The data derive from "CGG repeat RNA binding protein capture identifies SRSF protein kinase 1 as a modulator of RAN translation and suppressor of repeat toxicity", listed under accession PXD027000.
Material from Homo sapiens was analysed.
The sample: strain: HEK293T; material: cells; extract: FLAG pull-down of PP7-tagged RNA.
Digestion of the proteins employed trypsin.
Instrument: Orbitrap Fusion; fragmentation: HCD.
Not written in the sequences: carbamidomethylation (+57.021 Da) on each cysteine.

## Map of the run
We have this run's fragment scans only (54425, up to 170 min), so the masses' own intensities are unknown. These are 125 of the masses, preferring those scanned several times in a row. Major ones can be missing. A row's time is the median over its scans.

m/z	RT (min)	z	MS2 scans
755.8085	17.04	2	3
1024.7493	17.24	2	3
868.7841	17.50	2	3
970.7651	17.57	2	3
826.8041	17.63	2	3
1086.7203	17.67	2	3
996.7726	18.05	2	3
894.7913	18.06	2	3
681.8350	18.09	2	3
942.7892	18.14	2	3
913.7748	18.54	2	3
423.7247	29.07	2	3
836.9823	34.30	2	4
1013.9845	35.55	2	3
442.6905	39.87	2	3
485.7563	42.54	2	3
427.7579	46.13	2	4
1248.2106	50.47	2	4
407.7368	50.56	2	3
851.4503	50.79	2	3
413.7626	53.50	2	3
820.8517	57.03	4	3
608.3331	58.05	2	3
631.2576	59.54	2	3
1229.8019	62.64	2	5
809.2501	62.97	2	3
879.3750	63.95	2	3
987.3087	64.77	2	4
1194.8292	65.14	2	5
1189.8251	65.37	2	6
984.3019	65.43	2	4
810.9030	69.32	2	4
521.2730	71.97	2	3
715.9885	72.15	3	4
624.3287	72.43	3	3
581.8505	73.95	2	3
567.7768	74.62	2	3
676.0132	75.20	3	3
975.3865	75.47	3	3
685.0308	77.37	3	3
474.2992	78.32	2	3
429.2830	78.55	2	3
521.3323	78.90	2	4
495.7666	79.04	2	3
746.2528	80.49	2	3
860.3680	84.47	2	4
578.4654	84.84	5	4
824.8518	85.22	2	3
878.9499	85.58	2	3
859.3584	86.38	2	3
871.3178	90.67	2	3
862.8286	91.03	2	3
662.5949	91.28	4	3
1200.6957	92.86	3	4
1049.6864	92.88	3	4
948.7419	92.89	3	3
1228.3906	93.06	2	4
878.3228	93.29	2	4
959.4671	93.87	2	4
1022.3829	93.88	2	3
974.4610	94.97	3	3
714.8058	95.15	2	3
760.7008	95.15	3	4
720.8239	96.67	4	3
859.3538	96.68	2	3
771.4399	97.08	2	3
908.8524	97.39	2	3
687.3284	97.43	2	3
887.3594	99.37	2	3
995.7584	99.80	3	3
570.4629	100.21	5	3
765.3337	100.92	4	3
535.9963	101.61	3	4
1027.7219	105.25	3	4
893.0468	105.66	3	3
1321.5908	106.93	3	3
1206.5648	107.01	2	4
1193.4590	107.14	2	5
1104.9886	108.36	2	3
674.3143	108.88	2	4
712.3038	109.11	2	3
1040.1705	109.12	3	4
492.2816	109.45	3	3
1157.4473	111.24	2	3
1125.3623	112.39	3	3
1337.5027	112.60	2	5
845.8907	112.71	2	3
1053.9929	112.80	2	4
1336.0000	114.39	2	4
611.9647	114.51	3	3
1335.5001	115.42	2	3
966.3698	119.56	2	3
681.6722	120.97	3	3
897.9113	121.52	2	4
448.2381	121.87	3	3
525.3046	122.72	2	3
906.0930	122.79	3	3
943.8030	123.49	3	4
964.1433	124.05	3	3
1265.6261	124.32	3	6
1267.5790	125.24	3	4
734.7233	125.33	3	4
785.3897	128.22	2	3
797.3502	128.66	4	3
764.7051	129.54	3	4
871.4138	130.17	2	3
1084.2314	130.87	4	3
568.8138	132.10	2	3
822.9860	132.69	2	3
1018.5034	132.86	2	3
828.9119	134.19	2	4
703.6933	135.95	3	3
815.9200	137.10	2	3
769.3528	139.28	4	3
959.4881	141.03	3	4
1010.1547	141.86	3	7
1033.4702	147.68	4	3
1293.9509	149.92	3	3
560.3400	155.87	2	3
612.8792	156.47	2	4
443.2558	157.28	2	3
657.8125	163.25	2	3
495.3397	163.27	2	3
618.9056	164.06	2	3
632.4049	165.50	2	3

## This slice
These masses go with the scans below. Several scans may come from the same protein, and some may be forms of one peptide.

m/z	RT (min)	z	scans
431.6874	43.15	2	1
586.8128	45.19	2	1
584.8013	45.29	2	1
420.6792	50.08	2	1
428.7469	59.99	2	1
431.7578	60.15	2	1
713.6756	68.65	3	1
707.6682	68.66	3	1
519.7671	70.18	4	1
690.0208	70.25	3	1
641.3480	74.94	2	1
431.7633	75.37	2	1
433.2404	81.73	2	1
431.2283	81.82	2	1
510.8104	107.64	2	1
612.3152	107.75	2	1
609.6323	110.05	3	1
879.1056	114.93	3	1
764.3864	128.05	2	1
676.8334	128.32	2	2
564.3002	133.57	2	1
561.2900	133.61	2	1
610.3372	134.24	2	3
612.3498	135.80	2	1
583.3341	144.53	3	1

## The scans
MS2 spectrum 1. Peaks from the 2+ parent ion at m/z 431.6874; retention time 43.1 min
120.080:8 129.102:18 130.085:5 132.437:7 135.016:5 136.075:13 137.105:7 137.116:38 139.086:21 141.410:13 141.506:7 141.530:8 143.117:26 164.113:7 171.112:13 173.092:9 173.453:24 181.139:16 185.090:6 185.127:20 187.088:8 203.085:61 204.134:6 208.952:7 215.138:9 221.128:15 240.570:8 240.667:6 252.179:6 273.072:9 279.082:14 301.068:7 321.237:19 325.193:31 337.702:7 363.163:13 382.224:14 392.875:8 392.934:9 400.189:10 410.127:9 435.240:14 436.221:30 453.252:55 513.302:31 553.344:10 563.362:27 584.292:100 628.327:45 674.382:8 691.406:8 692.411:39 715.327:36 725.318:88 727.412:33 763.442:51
Interpreted peaks:
164.113  y1-NH3
181.139  y1
279.082  b2
325.193  y3
410.127  b3
435.240  y4-H2O
436.221  y4-NH3
453.252  y4
584.292  y5
715.327  y6
Candidate peptides:
- M[+15.9949]MMQSGR[+6.0201], probability 98%
From: ADP/ATP translocase 2 (SLC25A5, P05141) (or a close relative)

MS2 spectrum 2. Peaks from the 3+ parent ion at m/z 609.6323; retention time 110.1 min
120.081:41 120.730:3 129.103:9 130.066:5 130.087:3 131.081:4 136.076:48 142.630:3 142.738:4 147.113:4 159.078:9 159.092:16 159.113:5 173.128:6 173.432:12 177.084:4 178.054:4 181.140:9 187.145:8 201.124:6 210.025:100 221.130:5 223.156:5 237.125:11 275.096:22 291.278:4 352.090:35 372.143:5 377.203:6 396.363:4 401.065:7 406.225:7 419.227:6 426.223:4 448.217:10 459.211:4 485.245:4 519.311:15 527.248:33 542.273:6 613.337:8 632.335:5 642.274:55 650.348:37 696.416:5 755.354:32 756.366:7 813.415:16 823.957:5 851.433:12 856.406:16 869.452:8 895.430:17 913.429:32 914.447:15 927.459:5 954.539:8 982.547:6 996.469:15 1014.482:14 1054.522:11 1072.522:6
Interpreted peaks:
131.081  int GT-CO
136.076  immonium Y
159.078  int GT
159.092  immonium W
181.140  y1
406.225  b4
448.217  y7-H2O^2+
519.311  b5
527.248  y3
632.335  b6-H2O
642.274  y4
650.348  b6
755.354  y5
813.415  b7
856.406  y6
895.430  y7-H2O
913.429  y7
914.447  b8
996.469  y8-H2O
1014.482  y8
1054.522  b10-H2O
1072.522  b10
Candidate peptides:
- K[+4.0251]GTDIMYTGTLDCWR[+6.0201], probability 99%
From: ADP/ATP translocase 2 (SLC25A5, P05141)

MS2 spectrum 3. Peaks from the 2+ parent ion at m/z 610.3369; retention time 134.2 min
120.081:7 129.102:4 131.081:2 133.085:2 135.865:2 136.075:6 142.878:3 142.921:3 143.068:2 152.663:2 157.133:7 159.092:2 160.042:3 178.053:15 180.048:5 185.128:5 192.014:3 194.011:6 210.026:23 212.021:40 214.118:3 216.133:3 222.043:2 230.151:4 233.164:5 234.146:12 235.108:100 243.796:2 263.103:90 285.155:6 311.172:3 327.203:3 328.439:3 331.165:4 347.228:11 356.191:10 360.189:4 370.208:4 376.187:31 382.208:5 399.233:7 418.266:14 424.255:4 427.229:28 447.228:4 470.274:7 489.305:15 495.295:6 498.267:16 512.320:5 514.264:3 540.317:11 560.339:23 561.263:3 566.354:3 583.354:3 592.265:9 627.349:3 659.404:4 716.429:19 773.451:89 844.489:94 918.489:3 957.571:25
Interpreted peaks:
120.081  immonium F
129.102  y1-H2O
157.133  int LA-CO
185.128  int LA
214.118  int GGV
216.133  y2-H2O
234.146  y2
235.108  a2
263.103  b2
285.155  int AGGV
327.203  int AAAI
347.228  y3
376.187  b3
418.266  y4
447.228  b4
489.305  y5
560.339  y6
561.263  b6
659.404  y7
716.429  y8
773.451  y9
844.489  y10
957.571  y11
Candidate peptides:
- DFLAGGVAAAISK, probability 99%
From: ADP/ATP translocase 2 (SLC25A5, P05141)

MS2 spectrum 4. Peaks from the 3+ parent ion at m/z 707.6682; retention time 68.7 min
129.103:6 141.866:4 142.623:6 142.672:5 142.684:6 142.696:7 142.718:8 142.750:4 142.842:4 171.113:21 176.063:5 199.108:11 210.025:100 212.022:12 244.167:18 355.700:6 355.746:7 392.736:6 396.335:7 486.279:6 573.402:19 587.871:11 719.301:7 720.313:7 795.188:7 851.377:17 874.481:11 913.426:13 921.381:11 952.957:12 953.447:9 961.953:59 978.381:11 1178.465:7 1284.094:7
Interpreted peaks:
129.103  y1-H2O
171.113  a2
199.108  b2
244.167  y2
719.301  y6
913.426  y17^2+
953.447  y18-NH3^2+
961.953  y18^2+
978.381  y9
1178.465  y11
Candidate peptides:
- TPPPRPSPLEAGSDGCEEPK, probability 90%
From: Spindlin interactor and repressor of chromatin-binding protein (SPINDOC, Q9BUA3)

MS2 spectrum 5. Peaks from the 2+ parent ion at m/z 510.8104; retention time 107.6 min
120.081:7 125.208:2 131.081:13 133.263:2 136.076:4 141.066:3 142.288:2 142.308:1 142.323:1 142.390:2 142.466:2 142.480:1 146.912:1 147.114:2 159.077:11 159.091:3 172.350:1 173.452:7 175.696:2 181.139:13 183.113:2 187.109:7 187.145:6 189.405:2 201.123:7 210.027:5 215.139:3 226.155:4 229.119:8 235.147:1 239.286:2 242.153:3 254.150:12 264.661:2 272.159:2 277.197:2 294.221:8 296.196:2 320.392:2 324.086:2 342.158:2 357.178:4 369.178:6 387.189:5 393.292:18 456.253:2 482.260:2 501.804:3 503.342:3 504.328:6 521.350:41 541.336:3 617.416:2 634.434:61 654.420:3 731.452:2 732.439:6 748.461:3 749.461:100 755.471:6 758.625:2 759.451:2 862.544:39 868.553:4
Interpreted peaks:
131.081  a2
141.066  b2-H2O
159.077  b2
181.139  y1
187.145  int TL-CO
201.123  int LD-CO
215.139  int TL
229.119  int LD
254.150  b3-H2O
272.159  b3
277.197  y2-NH3
294.221  y2
357.178  int DLQ
369.178  b4-H2O
387.189  b4
393.292  y3
482.260  b5-H2O
501.804  prec-H2O^2+
503.342  y4-H2O
504.328  y4-NH3
521.350  y4
634.434  y5
731.452  y6-H2O
732.439  y6-NH3
749.461  y6
862.544  y7
Candidate peptides:
- GTLDLQVIR[+6.0201], probability 99%
From: Spindlin interactor and repressor of chromatin-binding protein (SPINDOC, Q9BUA3)

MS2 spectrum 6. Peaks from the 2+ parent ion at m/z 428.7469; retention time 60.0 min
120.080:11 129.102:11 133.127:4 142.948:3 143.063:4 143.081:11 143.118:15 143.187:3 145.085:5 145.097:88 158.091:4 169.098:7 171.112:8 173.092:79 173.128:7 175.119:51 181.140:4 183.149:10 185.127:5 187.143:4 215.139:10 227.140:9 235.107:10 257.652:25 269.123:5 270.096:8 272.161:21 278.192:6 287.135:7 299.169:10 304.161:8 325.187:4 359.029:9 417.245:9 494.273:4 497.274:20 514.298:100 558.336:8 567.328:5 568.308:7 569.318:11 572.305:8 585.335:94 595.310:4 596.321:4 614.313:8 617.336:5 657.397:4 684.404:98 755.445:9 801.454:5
Interpreted peaks:
143.118  int AV-CO
145.097  a2
158.091  y1-NH3
169.098  int AP
171.112  int AV
173.092  b2
175.119  y1
257.652  y4^2+
272.161  b3
287.135  y2-NH3
304.161  y2
325.187  b4-H2O
417.245  y3
497.274  y4-NH3
514.298  y4
567.328  y5-H2O
568.308  y5-NH3
585.335  y5
684.404  y6
755.445  y7
Candidate peptides:
- TAVAPIER, probability 99%
From: ADP/ATP translocase 2 (SLC25A5, P05141) (or a close relative)

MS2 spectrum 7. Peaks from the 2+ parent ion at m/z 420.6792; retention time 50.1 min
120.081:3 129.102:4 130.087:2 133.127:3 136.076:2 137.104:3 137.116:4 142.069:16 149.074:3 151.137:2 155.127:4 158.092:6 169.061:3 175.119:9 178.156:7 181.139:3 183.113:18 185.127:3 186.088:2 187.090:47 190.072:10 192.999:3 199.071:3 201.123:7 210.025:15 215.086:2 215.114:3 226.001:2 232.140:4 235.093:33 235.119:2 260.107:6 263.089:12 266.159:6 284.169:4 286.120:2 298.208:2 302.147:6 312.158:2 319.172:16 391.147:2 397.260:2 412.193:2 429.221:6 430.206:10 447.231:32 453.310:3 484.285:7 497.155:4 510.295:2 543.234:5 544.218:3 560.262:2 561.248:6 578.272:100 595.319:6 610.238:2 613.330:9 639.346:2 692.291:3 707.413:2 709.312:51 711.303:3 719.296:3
Interpreted peaks:
158.092  y1-NH3
175.119  y1
215.114  y2-NH3
232.140  y2
235.093  a2
260.107  int MQ
263.089  b2
302.147  y3-NH3
319.172  y3
391.147  int MMQ
429.221  y4-H2O
430.206  y4-NH3
447.231  y4
560.262  y5-H2O
561.248  y5-NH3
578.272  y5
692.291  y6-NH3
709.312  y6
Candidate peptides:
- MMMQSGR, probability 99%
From: ADP/ATP translocase 2 (SLC25A5, P05141) (or a close relative)

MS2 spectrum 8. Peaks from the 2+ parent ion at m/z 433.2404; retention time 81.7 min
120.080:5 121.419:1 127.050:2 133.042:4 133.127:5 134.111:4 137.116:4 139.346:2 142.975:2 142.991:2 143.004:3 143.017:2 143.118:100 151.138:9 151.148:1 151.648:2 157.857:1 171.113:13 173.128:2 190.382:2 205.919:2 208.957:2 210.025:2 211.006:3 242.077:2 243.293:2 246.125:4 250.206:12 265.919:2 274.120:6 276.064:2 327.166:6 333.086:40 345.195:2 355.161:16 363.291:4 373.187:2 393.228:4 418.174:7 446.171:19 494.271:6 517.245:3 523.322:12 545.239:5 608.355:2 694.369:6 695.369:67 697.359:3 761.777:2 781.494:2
Interpreted peaks:
133.042  immonium C(cam)
133.127  y1-H2O
134.111  y1-NH3
143.118  a2
151.138  y1
171.113  b2
246.125  int CL-CO
250.206  y2
274.120  int CL
276.064  int DC
333.086  int GDC
363.291  y3
446.171  int LGDC
523.322  y4
695.369  y6
Candidate peptides:
- GLGDCLVK[+4.0251], probability 99%
From: ADP/ATP translocase 2 (SLC25A5, P05141) (or a close relative)

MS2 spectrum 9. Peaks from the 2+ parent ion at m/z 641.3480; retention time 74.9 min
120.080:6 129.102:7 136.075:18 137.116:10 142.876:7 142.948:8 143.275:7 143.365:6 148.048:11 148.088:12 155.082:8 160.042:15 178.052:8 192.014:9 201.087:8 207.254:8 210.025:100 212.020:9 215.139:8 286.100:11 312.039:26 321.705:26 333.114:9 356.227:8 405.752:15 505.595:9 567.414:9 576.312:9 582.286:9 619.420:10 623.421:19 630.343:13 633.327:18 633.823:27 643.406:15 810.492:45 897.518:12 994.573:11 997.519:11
Interpreted peaks:
201.087  b2
321.705  y6^2+
405.752  y8^2+
810.492  y8
897.518  y9
994.573  y10
Candidate peptides:
- AESPSPAPPPGLR[+6.0201], probability 85%
- something else, probability 15%
From: Spindlin interactor and repressor of chromatin-binding protein (SPINDOC, Q9BUA3)

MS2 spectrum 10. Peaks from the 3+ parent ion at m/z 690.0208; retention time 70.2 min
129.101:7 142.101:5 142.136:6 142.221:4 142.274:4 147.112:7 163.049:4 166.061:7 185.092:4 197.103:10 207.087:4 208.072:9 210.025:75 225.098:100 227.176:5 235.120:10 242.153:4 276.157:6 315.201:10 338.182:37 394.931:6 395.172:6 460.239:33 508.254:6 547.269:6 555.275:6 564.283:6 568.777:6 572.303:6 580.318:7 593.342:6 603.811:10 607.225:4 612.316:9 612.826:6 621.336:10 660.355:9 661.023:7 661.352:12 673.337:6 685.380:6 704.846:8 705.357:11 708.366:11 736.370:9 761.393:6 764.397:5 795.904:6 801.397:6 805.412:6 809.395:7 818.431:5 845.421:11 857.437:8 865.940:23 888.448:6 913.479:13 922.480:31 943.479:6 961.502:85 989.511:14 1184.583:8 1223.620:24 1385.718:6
Interpreted peaks:
129.101  y1-H2O
147.112  y1
185.092  int SP
197.103  a2
207.087  b2-H2O
225.098  b2
227.176  int IL
235.120  int HP
276.157  y2
338.182  b3
460.239  y4
547.269  y5
555.275  y10-NH3^2+
612.316  y11^2+
660.355  y6
704.846  b12^2+
708.366  b6
736.370  y13-NH3^2+
761.393  b13^2+
795.904  b14-H2O^2+
809.395  y14^2+
845.421  b7
865.940  y15^2+
888.448  b16-NH3^2+
913.479  y16-H2O^2+
922.480  y16^2+
989.511  y9
1223.620  y11
Candidate peptides:
- SHILEQHPHTLDLSPSEK, probability 99%
From: Spindlin interactor and repressor of chromatin-binding protein (SPINDOC, Q9BUA3)

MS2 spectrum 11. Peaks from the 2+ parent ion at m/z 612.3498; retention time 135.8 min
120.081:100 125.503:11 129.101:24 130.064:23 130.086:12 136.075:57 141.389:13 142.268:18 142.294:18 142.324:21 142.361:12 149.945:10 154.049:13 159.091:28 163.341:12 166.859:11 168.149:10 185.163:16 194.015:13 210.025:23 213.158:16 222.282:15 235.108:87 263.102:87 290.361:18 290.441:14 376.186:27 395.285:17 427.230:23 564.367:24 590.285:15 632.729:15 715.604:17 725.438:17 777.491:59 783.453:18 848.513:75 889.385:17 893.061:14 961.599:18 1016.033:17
Relative to scan 3, this peptide measures about 4.03 Da heavier. Recurring here: scan 3's b2 and b3. Moved by the same mass: scan 3's y6 to 564.367, y10 to 848.513, y11 to 961.599.
Interpreted peaks:
120.081  immonium F
235.108  a2
263.102  b2
376.186  b3
564.367  y6
848.513  y10
961.599  y11
Candidate peptides:
- DFLAGGVAAAISK[+4.0251], probability 75%
- something else, probability 25%
From: ADP/ATP translocase 2 (SLC25A5, P05141), if the peptide is right

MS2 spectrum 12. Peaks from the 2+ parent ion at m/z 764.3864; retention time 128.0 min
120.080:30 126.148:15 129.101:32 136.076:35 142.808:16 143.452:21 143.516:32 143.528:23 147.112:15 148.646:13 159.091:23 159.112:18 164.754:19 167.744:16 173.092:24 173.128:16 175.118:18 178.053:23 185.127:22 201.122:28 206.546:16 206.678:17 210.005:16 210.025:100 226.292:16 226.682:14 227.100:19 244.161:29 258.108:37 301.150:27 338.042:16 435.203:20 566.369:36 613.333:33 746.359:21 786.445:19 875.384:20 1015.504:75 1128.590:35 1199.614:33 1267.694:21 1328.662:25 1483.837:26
Interpreted peaks:
120.080  immonium F
173.092  a2
258.108  b3
1015.504  y8
1128.590  y9
1199.614  y10
Candidate peptides:
- AEGAALDCFEVTLK[+4.0251], probability 70%
- something else, probability 30%
From: Spindlin interactor and repressor of chromatin-binding protein (SPINDOC, Q9BUA3), if the peptide is right

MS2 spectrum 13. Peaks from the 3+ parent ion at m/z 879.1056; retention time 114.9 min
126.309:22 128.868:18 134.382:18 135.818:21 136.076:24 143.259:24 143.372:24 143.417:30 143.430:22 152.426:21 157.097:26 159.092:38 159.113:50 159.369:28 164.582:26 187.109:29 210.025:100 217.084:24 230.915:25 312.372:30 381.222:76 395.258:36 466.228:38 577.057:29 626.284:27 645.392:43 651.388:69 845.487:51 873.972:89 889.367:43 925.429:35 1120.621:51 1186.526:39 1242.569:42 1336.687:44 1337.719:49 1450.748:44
Interpreted peaks:
157.097  b2
159.092  immonium W
381.222  y3
645.392  y6
873.972  y17^2+
889.367  b9
1120.621  y11
1186.526  b12
1336.687  y13
Candidate peptides:
- VGAGDTSDWPTVLSESSTTVAGK[+8.0142]PEK[+8.0142], probability 90%
From: Spindlin interactor and repressor of chromatin-binding protein (SPINDOC, Q9BUA3)

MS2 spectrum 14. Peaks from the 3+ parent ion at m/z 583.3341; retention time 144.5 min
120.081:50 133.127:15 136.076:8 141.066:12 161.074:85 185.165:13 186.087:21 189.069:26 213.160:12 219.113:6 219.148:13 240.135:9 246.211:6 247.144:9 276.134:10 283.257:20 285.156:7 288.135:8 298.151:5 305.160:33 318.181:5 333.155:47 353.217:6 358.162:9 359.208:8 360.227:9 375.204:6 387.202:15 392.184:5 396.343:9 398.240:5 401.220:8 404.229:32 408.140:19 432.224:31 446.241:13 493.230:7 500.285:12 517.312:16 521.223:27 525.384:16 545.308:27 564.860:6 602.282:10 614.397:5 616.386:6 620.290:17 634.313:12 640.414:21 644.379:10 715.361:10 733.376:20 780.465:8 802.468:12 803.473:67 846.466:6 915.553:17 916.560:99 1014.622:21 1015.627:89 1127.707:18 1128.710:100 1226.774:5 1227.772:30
Interpreted peaks:
120.081  immonium F
133.127  y1-H2O
136.076  immonium Y
161.074  a2
185.165  int VL-CO
186.087  int GGA
189.069  b2
213.160  int VL
219.113  int AF
219.148  int FV-CO
246.211  int IK[+4.0251]
247.144  int FV
276.134  int GAF
283.257  y2
318.181  int AFV
333.155  int GGAF
358.162  int DEI
360.227  int FVL
375.204  int GAFV
392.184  int LYD
396.343  y3
408.140  int YDE
521.223  b6
525.384  y4
564.860  y9^2+
602.282  b7-H2O
614.397  y10^2+
620.290  b7
640.414  y5
715.361  b8-H2O
733.376  b8
780.465  y14^2+
803.473  y6
916.560  y7
1015.627  y8
1128.710  y9
1227.772  y10
Candidate peptides:
- GMGGAFVLVLYDEIK[+4.0251]K[+4.0251], probability 50%
- GMGGAFVLVLYDELK[+4.0251]K[+4.0251], probability 50%
From: ADP/ATP translocase 2 (SLC25A5, P05141) (or a close relative)

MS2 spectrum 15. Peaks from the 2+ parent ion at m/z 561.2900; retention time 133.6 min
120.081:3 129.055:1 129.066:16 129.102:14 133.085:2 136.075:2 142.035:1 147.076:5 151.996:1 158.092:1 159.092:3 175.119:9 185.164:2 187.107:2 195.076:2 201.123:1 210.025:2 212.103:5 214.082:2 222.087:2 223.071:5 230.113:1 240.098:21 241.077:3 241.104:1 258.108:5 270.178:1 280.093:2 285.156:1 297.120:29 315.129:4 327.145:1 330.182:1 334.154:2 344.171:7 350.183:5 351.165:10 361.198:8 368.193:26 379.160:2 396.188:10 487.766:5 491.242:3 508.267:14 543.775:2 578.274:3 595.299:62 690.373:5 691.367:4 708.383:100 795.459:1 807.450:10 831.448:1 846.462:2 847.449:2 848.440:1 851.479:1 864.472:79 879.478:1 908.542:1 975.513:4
Interpreted peaks:
120.081  immonium F
158.092  y1-NH3
159.092  immonium W
175.119  y1
201.123  int LS
230.113  a2
240.098  b2-H2O
258.108  b2
285.156  int QGV
297.120  b3-H2O
315.129  b3
334.154  int FW
344.171  y2-NH3
361.198  y2
396.188  b4-H2O
487.766  y8-H2O^2+
491.242  y3-NH3
508.267  y3
578.274  y4-NH3
595.299  y4
690.373  y5-H2O
708.383  y5
807.450  y6
846.462  y7-H2O
847.449  y7-NH3
864.472  y7
975.513  y8-NH3
Candidate peptides:
- EQGVLSFWR, probability 99%
From: ADP/ATP translocase 2 (SLC25A5, P05141) (or a close relative)

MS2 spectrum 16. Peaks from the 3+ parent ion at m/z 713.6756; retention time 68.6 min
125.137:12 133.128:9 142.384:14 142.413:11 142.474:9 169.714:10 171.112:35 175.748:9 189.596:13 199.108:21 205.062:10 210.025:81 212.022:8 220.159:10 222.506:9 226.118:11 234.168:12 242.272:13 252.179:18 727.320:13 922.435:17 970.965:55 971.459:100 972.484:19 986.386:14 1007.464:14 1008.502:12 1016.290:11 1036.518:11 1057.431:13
Compared with scan 4, the neutral mass is about 18.02 Da heavier. The peaks in common include scan 4's b2. Shifted by that mass, divided by the ion's charge: scan 4's y17^2+ to 922.435, y18^2+ to 970.965.
Interpreted peaks:
171.112  a2
199.108  b2
234.168  y2-H2O
252.179  y2
727.320  y6
922.435  y17^2+
970.965  y18^2+
971.459  y18^2+ M+1
986.386  y9
1057.431  y10
Candidate peptides:
- TPPPR[+10.0083]PSPLEAGSDGCEEPK[+8.0142], probability 90%
From: Spindlin interactor and repressor of chromatin-binding protein (SPINDOC, Q9BUA3)

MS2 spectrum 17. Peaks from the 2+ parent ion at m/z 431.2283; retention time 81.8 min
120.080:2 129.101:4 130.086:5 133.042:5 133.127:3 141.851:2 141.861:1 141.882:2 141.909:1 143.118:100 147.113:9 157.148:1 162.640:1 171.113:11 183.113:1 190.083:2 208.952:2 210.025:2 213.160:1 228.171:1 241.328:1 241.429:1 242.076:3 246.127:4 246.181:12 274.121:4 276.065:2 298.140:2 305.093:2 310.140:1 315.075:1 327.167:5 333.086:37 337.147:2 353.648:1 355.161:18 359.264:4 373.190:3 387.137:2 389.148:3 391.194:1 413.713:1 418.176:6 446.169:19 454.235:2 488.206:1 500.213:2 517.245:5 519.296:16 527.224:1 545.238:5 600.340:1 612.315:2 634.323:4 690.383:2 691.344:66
Relative to scan 8, the neutral mass is about 4.02 Da lighter. Recurring here: scan 8's b2. Shifted by that mass: that scan's y1 to 147.113, y2 to 246.181, y3 to 359.264, y4 to 519.296, y6 to 691.344.
Interpreted peaks:
129.101  y1-H2O
130.086  y1-NH3
133.042  immonium C(cam)
143.118  a2
147.113  y1
171.113  b2
213.160  int LV
228.171  y2-H2O
246.127  int CL-CO
246.181  y2
274.121  int CL
276.065  int DC
333.086  int GDC
359.264  y3
373.190  int CLV
389.148  int DCL
446.169  int LGDC
519.296  y4
634.323  y5
691.344  y6
Candidate peptides:
- GLGDCLVK, probability 99%
From: ADP/ATP translocase 2 (SLC25A5, P05141) (or a close relative)

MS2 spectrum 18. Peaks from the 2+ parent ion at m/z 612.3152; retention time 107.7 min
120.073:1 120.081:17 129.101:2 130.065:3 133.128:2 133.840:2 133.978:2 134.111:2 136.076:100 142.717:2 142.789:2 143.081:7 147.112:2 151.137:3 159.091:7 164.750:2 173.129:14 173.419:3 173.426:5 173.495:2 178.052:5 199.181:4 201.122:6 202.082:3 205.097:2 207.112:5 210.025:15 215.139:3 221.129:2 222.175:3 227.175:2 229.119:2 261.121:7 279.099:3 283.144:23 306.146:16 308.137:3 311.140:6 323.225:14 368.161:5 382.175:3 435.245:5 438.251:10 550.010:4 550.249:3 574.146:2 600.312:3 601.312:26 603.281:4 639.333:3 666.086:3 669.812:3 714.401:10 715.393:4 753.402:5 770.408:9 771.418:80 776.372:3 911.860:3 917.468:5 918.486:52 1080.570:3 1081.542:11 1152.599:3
Interpreted peaks:
120.081  immonium F
133.128  y1-H2O
134.111  y1-NH3
136.076  immonium Y
143.081  b2
151.137  y1
205.097  int FG
222.175  y2
279.099  int YD
283.144  int YF-CO
306.146  b3
311.140  int YF
323.225  y3
368.161  int YFG
382.175  int AYF
438.251  y4
601.312  y5
714.401  y6
753.402  y7-H2O
771.418  y7
918.486  y8
1081.542  y9
1152.599  y10
Candidate peptides:
- AAYFGIYDTAK[+4.0251], probability 99%
From: ADP/ATP translocase 2 (SLC25A5, P05141)

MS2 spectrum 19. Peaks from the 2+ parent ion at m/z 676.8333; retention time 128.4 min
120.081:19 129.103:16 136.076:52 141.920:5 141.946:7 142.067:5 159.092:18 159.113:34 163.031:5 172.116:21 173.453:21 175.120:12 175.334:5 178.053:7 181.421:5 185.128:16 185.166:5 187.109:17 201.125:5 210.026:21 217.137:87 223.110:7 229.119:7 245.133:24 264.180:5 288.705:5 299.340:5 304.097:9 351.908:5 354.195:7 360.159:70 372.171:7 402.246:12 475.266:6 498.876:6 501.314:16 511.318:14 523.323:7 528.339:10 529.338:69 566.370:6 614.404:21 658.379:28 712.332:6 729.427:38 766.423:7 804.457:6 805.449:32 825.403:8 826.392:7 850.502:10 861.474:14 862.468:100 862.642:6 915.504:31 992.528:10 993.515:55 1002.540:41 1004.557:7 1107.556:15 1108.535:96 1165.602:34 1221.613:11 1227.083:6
Interpreted peaks: no ion series assigned
Candidate peptides: not identified

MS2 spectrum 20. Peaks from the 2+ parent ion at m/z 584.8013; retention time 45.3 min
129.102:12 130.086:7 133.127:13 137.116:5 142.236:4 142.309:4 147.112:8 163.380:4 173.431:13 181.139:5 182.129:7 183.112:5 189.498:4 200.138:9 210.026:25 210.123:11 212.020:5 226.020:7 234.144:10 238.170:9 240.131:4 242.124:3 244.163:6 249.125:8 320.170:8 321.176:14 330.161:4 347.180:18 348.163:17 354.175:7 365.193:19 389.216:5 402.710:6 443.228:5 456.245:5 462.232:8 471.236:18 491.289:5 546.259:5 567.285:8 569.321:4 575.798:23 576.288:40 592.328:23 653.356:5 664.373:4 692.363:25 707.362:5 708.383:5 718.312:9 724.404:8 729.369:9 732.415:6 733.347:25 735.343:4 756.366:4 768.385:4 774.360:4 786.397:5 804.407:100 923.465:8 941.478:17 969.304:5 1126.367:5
Interpreted peaks:
129.102  y1-H2O
130.086  y1-NH3
147.112  y1
200.138  a2
210.123  b2-H2O
234.144  y2
321.176  y3
347.180  b3-H2O
348.163  b3-NH3
365.193  b3
402.710  y8^2+
462.232  y9-H2O^2+
471.236  y9^2+
575.798  prec-H2O^2+
576.288  prec-NH3^2+
592.328  y6
707.362  y7
718.312  b7-NH3
735.343  b7
786.397  y8-H2O
804.407  y8
923.465  y9-H2O
941.478  y9
Candidate peptides:
- QVHPDTGISSK, probability 99%
From: Histone H2B type 1-D (H2BC5, P58876) (or a close relative)

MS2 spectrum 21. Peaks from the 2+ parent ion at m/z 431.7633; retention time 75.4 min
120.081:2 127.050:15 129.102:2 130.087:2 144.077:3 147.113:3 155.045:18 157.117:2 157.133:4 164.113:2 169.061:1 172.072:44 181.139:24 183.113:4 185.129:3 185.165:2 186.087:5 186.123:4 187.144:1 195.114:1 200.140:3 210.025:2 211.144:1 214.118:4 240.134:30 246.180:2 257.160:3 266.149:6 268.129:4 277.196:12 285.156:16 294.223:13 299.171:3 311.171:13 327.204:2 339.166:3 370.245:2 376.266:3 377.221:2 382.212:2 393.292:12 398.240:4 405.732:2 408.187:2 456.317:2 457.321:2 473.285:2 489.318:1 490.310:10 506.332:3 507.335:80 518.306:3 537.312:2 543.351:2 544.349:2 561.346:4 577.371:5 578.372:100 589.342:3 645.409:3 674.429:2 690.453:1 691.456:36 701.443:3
Interpreted peaks:
144.077  a2
155.045  b2-NH3
157.133  int LA-CO
164.113  y1-NH3
172.072  b2
181.139  y1
185.129  int LA
186.087  int AN
186.123  int NV-CO
214.118  int NV
257.160  a3
268.129  b3-NH3
277.196  y2-NH3
285.156  b3
294.223  y2
299.171  int NLA
327.204  int NVI
339.166  b4-NH3
376.266  y3-NH3
393.292  y3
398.240  int LANV
490.310  y4-NH3
507.335  y4
561.346  y5-NH3
578.372  y5
674.429  y6-NH3
691.456  y6
Candidate peptides:
- GNLANVIR[+6.0201], probability 99%
From: ADP/ATP translocase 2 (SLC25A5, P05141) (or a close relative)

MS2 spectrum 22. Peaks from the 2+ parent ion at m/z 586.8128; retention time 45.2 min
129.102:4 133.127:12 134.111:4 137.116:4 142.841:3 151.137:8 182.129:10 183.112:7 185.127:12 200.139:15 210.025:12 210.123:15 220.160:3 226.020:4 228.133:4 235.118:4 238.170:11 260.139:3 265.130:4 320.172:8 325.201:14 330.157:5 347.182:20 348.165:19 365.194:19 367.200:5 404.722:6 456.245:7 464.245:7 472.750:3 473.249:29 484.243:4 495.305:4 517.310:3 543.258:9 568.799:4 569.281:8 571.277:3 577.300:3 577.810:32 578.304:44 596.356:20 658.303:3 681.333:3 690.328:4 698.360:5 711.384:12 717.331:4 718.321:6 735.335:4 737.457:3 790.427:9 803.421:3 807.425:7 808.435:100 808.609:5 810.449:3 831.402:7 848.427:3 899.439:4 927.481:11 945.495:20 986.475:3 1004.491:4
Against scan 20, this peptide measures about 4.02 Da heavier. Recurring here: that scan's b3 and b7. Shifted by that mass: scan 20's y1 to 151.137, y2 to 238.170, y3 to 325.201, y6 to 596.356, y7 to 711.384.
Interpreted peaks:
133.127  y1-H2O
134.111  y1-NH3
151.137  y1
200.139  a2
210.123  b2-H2O
220.160  y2-H2O
228.133  b2
235.118  int HP
238.170  y2
325.201  y3
347.182  b3-H2O
348.165  b3-NH3
365.194  b3
404.722  y8^2+
464.245  y9-H2O^2+
473.249  y9^2+
484.243  int PDTGI
495.305  y5
577.810  prec-H2O^2+
578.304  prec-NH3^2+
596.356  y6
711.384  y7
717.331  b7-H2O
718.321  b7-NH3
735.335  b7
790.427  y8-H2O
808.435  y8
831.402  b8-NH3
848.427  b8
927.481  y9-H2O
945.495  y9
1004.491  b10-H2O
Candidate peptides:
- QVHPDTGISSK[+4.0251], probability 99%
From: Histone H2B type 1-D (H2BC5, P58876) (or a close relative)

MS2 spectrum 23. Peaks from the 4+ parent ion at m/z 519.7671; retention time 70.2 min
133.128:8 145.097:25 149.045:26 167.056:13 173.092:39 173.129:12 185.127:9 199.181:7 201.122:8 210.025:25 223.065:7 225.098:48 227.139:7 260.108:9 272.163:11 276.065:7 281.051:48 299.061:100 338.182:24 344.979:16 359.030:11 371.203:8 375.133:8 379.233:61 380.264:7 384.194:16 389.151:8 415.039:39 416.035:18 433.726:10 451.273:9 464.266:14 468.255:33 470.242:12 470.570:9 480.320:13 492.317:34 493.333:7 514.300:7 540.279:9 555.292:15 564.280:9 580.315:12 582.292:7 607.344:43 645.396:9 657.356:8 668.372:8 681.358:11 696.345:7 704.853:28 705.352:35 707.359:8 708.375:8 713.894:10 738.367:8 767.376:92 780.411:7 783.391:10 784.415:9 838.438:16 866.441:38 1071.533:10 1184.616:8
Against scan 10, the neutral mass is about 8.00 Da heavier. The peaks in common include scan 10's b2, b3, b6 and b12^2+.
Interpreted peaks:
225.098  b2
338.182  b3
371.203  y3
451.273  b4
468.255  y4
470.242  b12^3+
540.279  b9^2+
555.292  y5
580.315  b5
582.292  b10-NH3^2+
668.372  y6
696.345  b12-NH3^2+
704.853  b12^2+
705.352  b12^2+ M+1
708.375  b6
783.391  y7
Candidate peptides:
- SHILEQHPHTLDLSPSEK[+8.0142], probability 90%
From: Spindlin interactor and repressor of chromatin-binding protein (SPINDOC, Q9BUA3)

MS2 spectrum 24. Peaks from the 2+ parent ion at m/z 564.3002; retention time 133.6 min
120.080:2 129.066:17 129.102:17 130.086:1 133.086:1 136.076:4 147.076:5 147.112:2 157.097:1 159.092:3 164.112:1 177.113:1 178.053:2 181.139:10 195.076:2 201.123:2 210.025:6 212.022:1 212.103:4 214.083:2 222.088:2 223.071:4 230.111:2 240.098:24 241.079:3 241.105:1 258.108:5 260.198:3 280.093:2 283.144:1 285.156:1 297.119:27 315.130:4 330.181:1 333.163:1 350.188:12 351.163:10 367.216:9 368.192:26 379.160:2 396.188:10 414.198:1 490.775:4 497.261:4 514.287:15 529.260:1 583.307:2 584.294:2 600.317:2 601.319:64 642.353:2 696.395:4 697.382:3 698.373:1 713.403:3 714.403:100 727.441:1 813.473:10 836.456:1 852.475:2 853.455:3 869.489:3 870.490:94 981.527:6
Relative to scan 15, this peptide measures about 6.02 Da heavier. Shared peaks include that scan's b2 and b3. Moved by the same mass: scan 15's y1 to 181.139, y2 to 367.216, y3 to 514.287, y4 to 601.319, y5 to 714.403.
Interpreted peaks:
120.080  immonium F
129.102  int GV-CO
157.097  int GV
159.092  immonium W
164.112  y1-NH3
181.139  y1
201.123  int LS
230.111  a2
240.098  b2-H2O
241.079  b2-NH3
258.108  b2
285.156  int QGV
297.119  b3-H2O
315.130  b3
350.188  y2-NH3
367.216  y2
396.188  b4-H2O
414.198  b4
490.775  y8-H2O^2+
497.261  y3-NH3
514.287  y3
583.307  y4-H2O
584.294  y4-NH3
601.319  y4
696.395  y5-H2O
697.382  y5-NH3
714.403  y5
813.473  y6
852.475  y7-H2O
870.490  y7
981.527  y8-NH3
Candidate peptides:
- EQGVLSFWR[+6.0201], probability 99%
From: ADP/ATP translocase 2 (SLC25A5, P05141) (or a close relative)

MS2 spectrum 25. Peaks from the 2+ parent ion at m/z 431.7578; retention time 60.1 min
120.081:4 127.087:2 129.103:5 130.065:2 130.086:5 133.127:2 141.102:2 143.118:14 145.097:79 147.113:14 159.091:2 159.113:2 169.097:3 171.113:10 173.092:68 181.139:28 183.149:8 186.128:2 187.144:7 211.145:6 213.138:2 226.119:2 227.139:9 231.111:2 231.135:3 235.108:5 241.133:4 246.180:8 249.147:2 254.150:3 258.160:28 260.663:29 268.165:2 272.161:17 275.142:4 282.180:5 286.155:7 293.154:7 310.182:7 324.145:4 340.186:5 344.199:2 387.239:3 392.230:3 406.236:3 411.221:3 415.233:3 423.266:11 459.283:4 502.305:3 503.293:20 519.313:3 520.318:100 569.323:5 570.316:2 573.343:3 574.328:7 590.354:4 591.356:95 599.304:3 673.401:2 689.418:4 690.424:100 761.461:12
Relative to scan 6, this peptide measures about 6.02 Da heavier. Shared peaks include that scan's b2 and b3. Moved by the same mass, divided by the ion's charge: scan 6's y1 to 181.139, y2 to 310.182, y3 to 423.266, y4 to 520.318, y4^2+ to 260.663.
Interpreted peaks:
141.102  int AP-CO
143.118  int AV-CO
145.097  a2
169.097  int AP
171.113  int AV
173.092  b2
181.139  y1
183.149  int PI-CO
211.145  int PI
254.150  b3-H2O
260.663  y4^2+
268.165  int VAP
272.161  b3
282.180  int API
293.154  y2-NH3
310.182  y2
340.186  int PIE
406.236  y3-NH3
411.221  int APIE
423.266  y3
502.305  y4-H2O
503.293  y4-NH3
520.318  y4
573.343  y5-H2O
574.328  y5-NH3
591.356  y5
673.401  y6-NH3
690.424  y6
761.461  y7
Candidate peptides:
- TAVAPIER[+6.0201], probability 99%
From: ADP/ATP translocase 2 (SLC25A5, P05141) (or a close relative)

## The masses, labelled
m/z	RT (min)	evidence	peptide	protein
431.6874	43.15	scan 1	M[+15.9949]MMQSGR[+6.0201]	SLC25A5 (or a close relative)
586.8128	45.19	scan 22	QVHPDTGISSK[+4.0251]	H2BC5 (or a close relative)
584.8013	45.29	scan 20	QVHPDTGISSK	H2BC5 (or a close relative)
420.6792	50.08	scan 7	MMMQSGR	SLC25A5 (or a close relative)
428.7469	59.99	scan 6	TAVAPIER	SLC25A5 (or a close relative)
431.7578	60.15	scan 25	TAVAPIER[+6.0201]	SLC25A5 (or a close relative)
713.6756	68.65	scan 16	TPPPR[+10.0083]PSPLEAGSDGCEEPK[+8.0142]	SPINDOC
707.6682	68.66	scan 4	TPPPRPSPLEAGSDGCEEPK	SPINDOC
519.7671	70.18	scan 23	SHILEQHPHTLDLSPSEK[+8.0142]	SPINDOC
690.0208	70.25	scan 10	SHILEQHPHTLDLSPSEK	SPINDOC
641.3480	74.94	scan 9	AESPSPAPPPGLR[+6.0201]	SPINDOC
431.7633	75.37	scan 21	GNLANVIR[+6.0201]	SLC25A5 (or a close relative)
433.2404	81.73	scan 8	GLGDCLVK[+4.0251]	SLC25A5 (or a close relative)
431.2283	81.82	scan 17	GLGDCLVK	SLC25A5 (or a close relative)
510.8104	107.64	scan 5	GTLDLQVIR[+6.0201]	SPINDOC
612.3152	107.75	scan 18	AAYFGIYDTAK[+4.0251]	SLC25A5
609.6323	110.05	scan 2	K[+4.0251]GTDIMYTGTLDCWR[+6.0201]	SLC25A5
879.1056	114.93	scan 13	VGAGDTSDWPTVLSESSTTVAGK[+8.0142]PEK[+8.0142]	SPINDOC
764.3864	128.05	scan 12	AEGAALDCFEVTLK[+4.0251] (uncertain)	SPINDOC, if the peptide is right
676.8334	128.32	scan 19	unlabelled	-
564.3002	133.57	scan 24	EQGVLSFWR[+6.0201]	SLC25A5 (or a close relative)
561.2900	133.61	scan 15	EQGVLSFWR	SLC25A5 (or a close relative)
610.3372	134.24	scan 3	DFLAGGVAAAISK	SLC25A5
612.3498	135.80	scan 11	DFLAGGVAAAISK[+4.0251] (uncertain)	SLC25A5, if the peptide is right
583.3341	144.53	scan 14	GMGGAFVLVLYDEIK[+4.0251]K[+4.0251] (I or L uncertain)	SLC25A5 (or a close relative)

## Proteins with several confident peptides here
- Scans 1, 2, 3, 6, 7, 8, 14, 15, 17, 18, 21, 24 and 25: 9 peptides of ADP/ATP translocase 2 (SLC25A5, P05141). These scans cover residues 11-31, 64-80, 156-163, 189-199, 238-259 and 281-296 of its 298 residues. 6 of the peptides could also come from a close relative. Scan 11 may belong here too.
- Scans 4, 5, 9, 10, 13, 16 and 23: 5 peptides of Spindlin interactor and repressor of chromatin-binding protein (SPINDOC, Q9BUA3). These scans cover residues 49-68, 108-125, 306-327 and 352-377 of its 381 residues. Scan 12 may belong here too.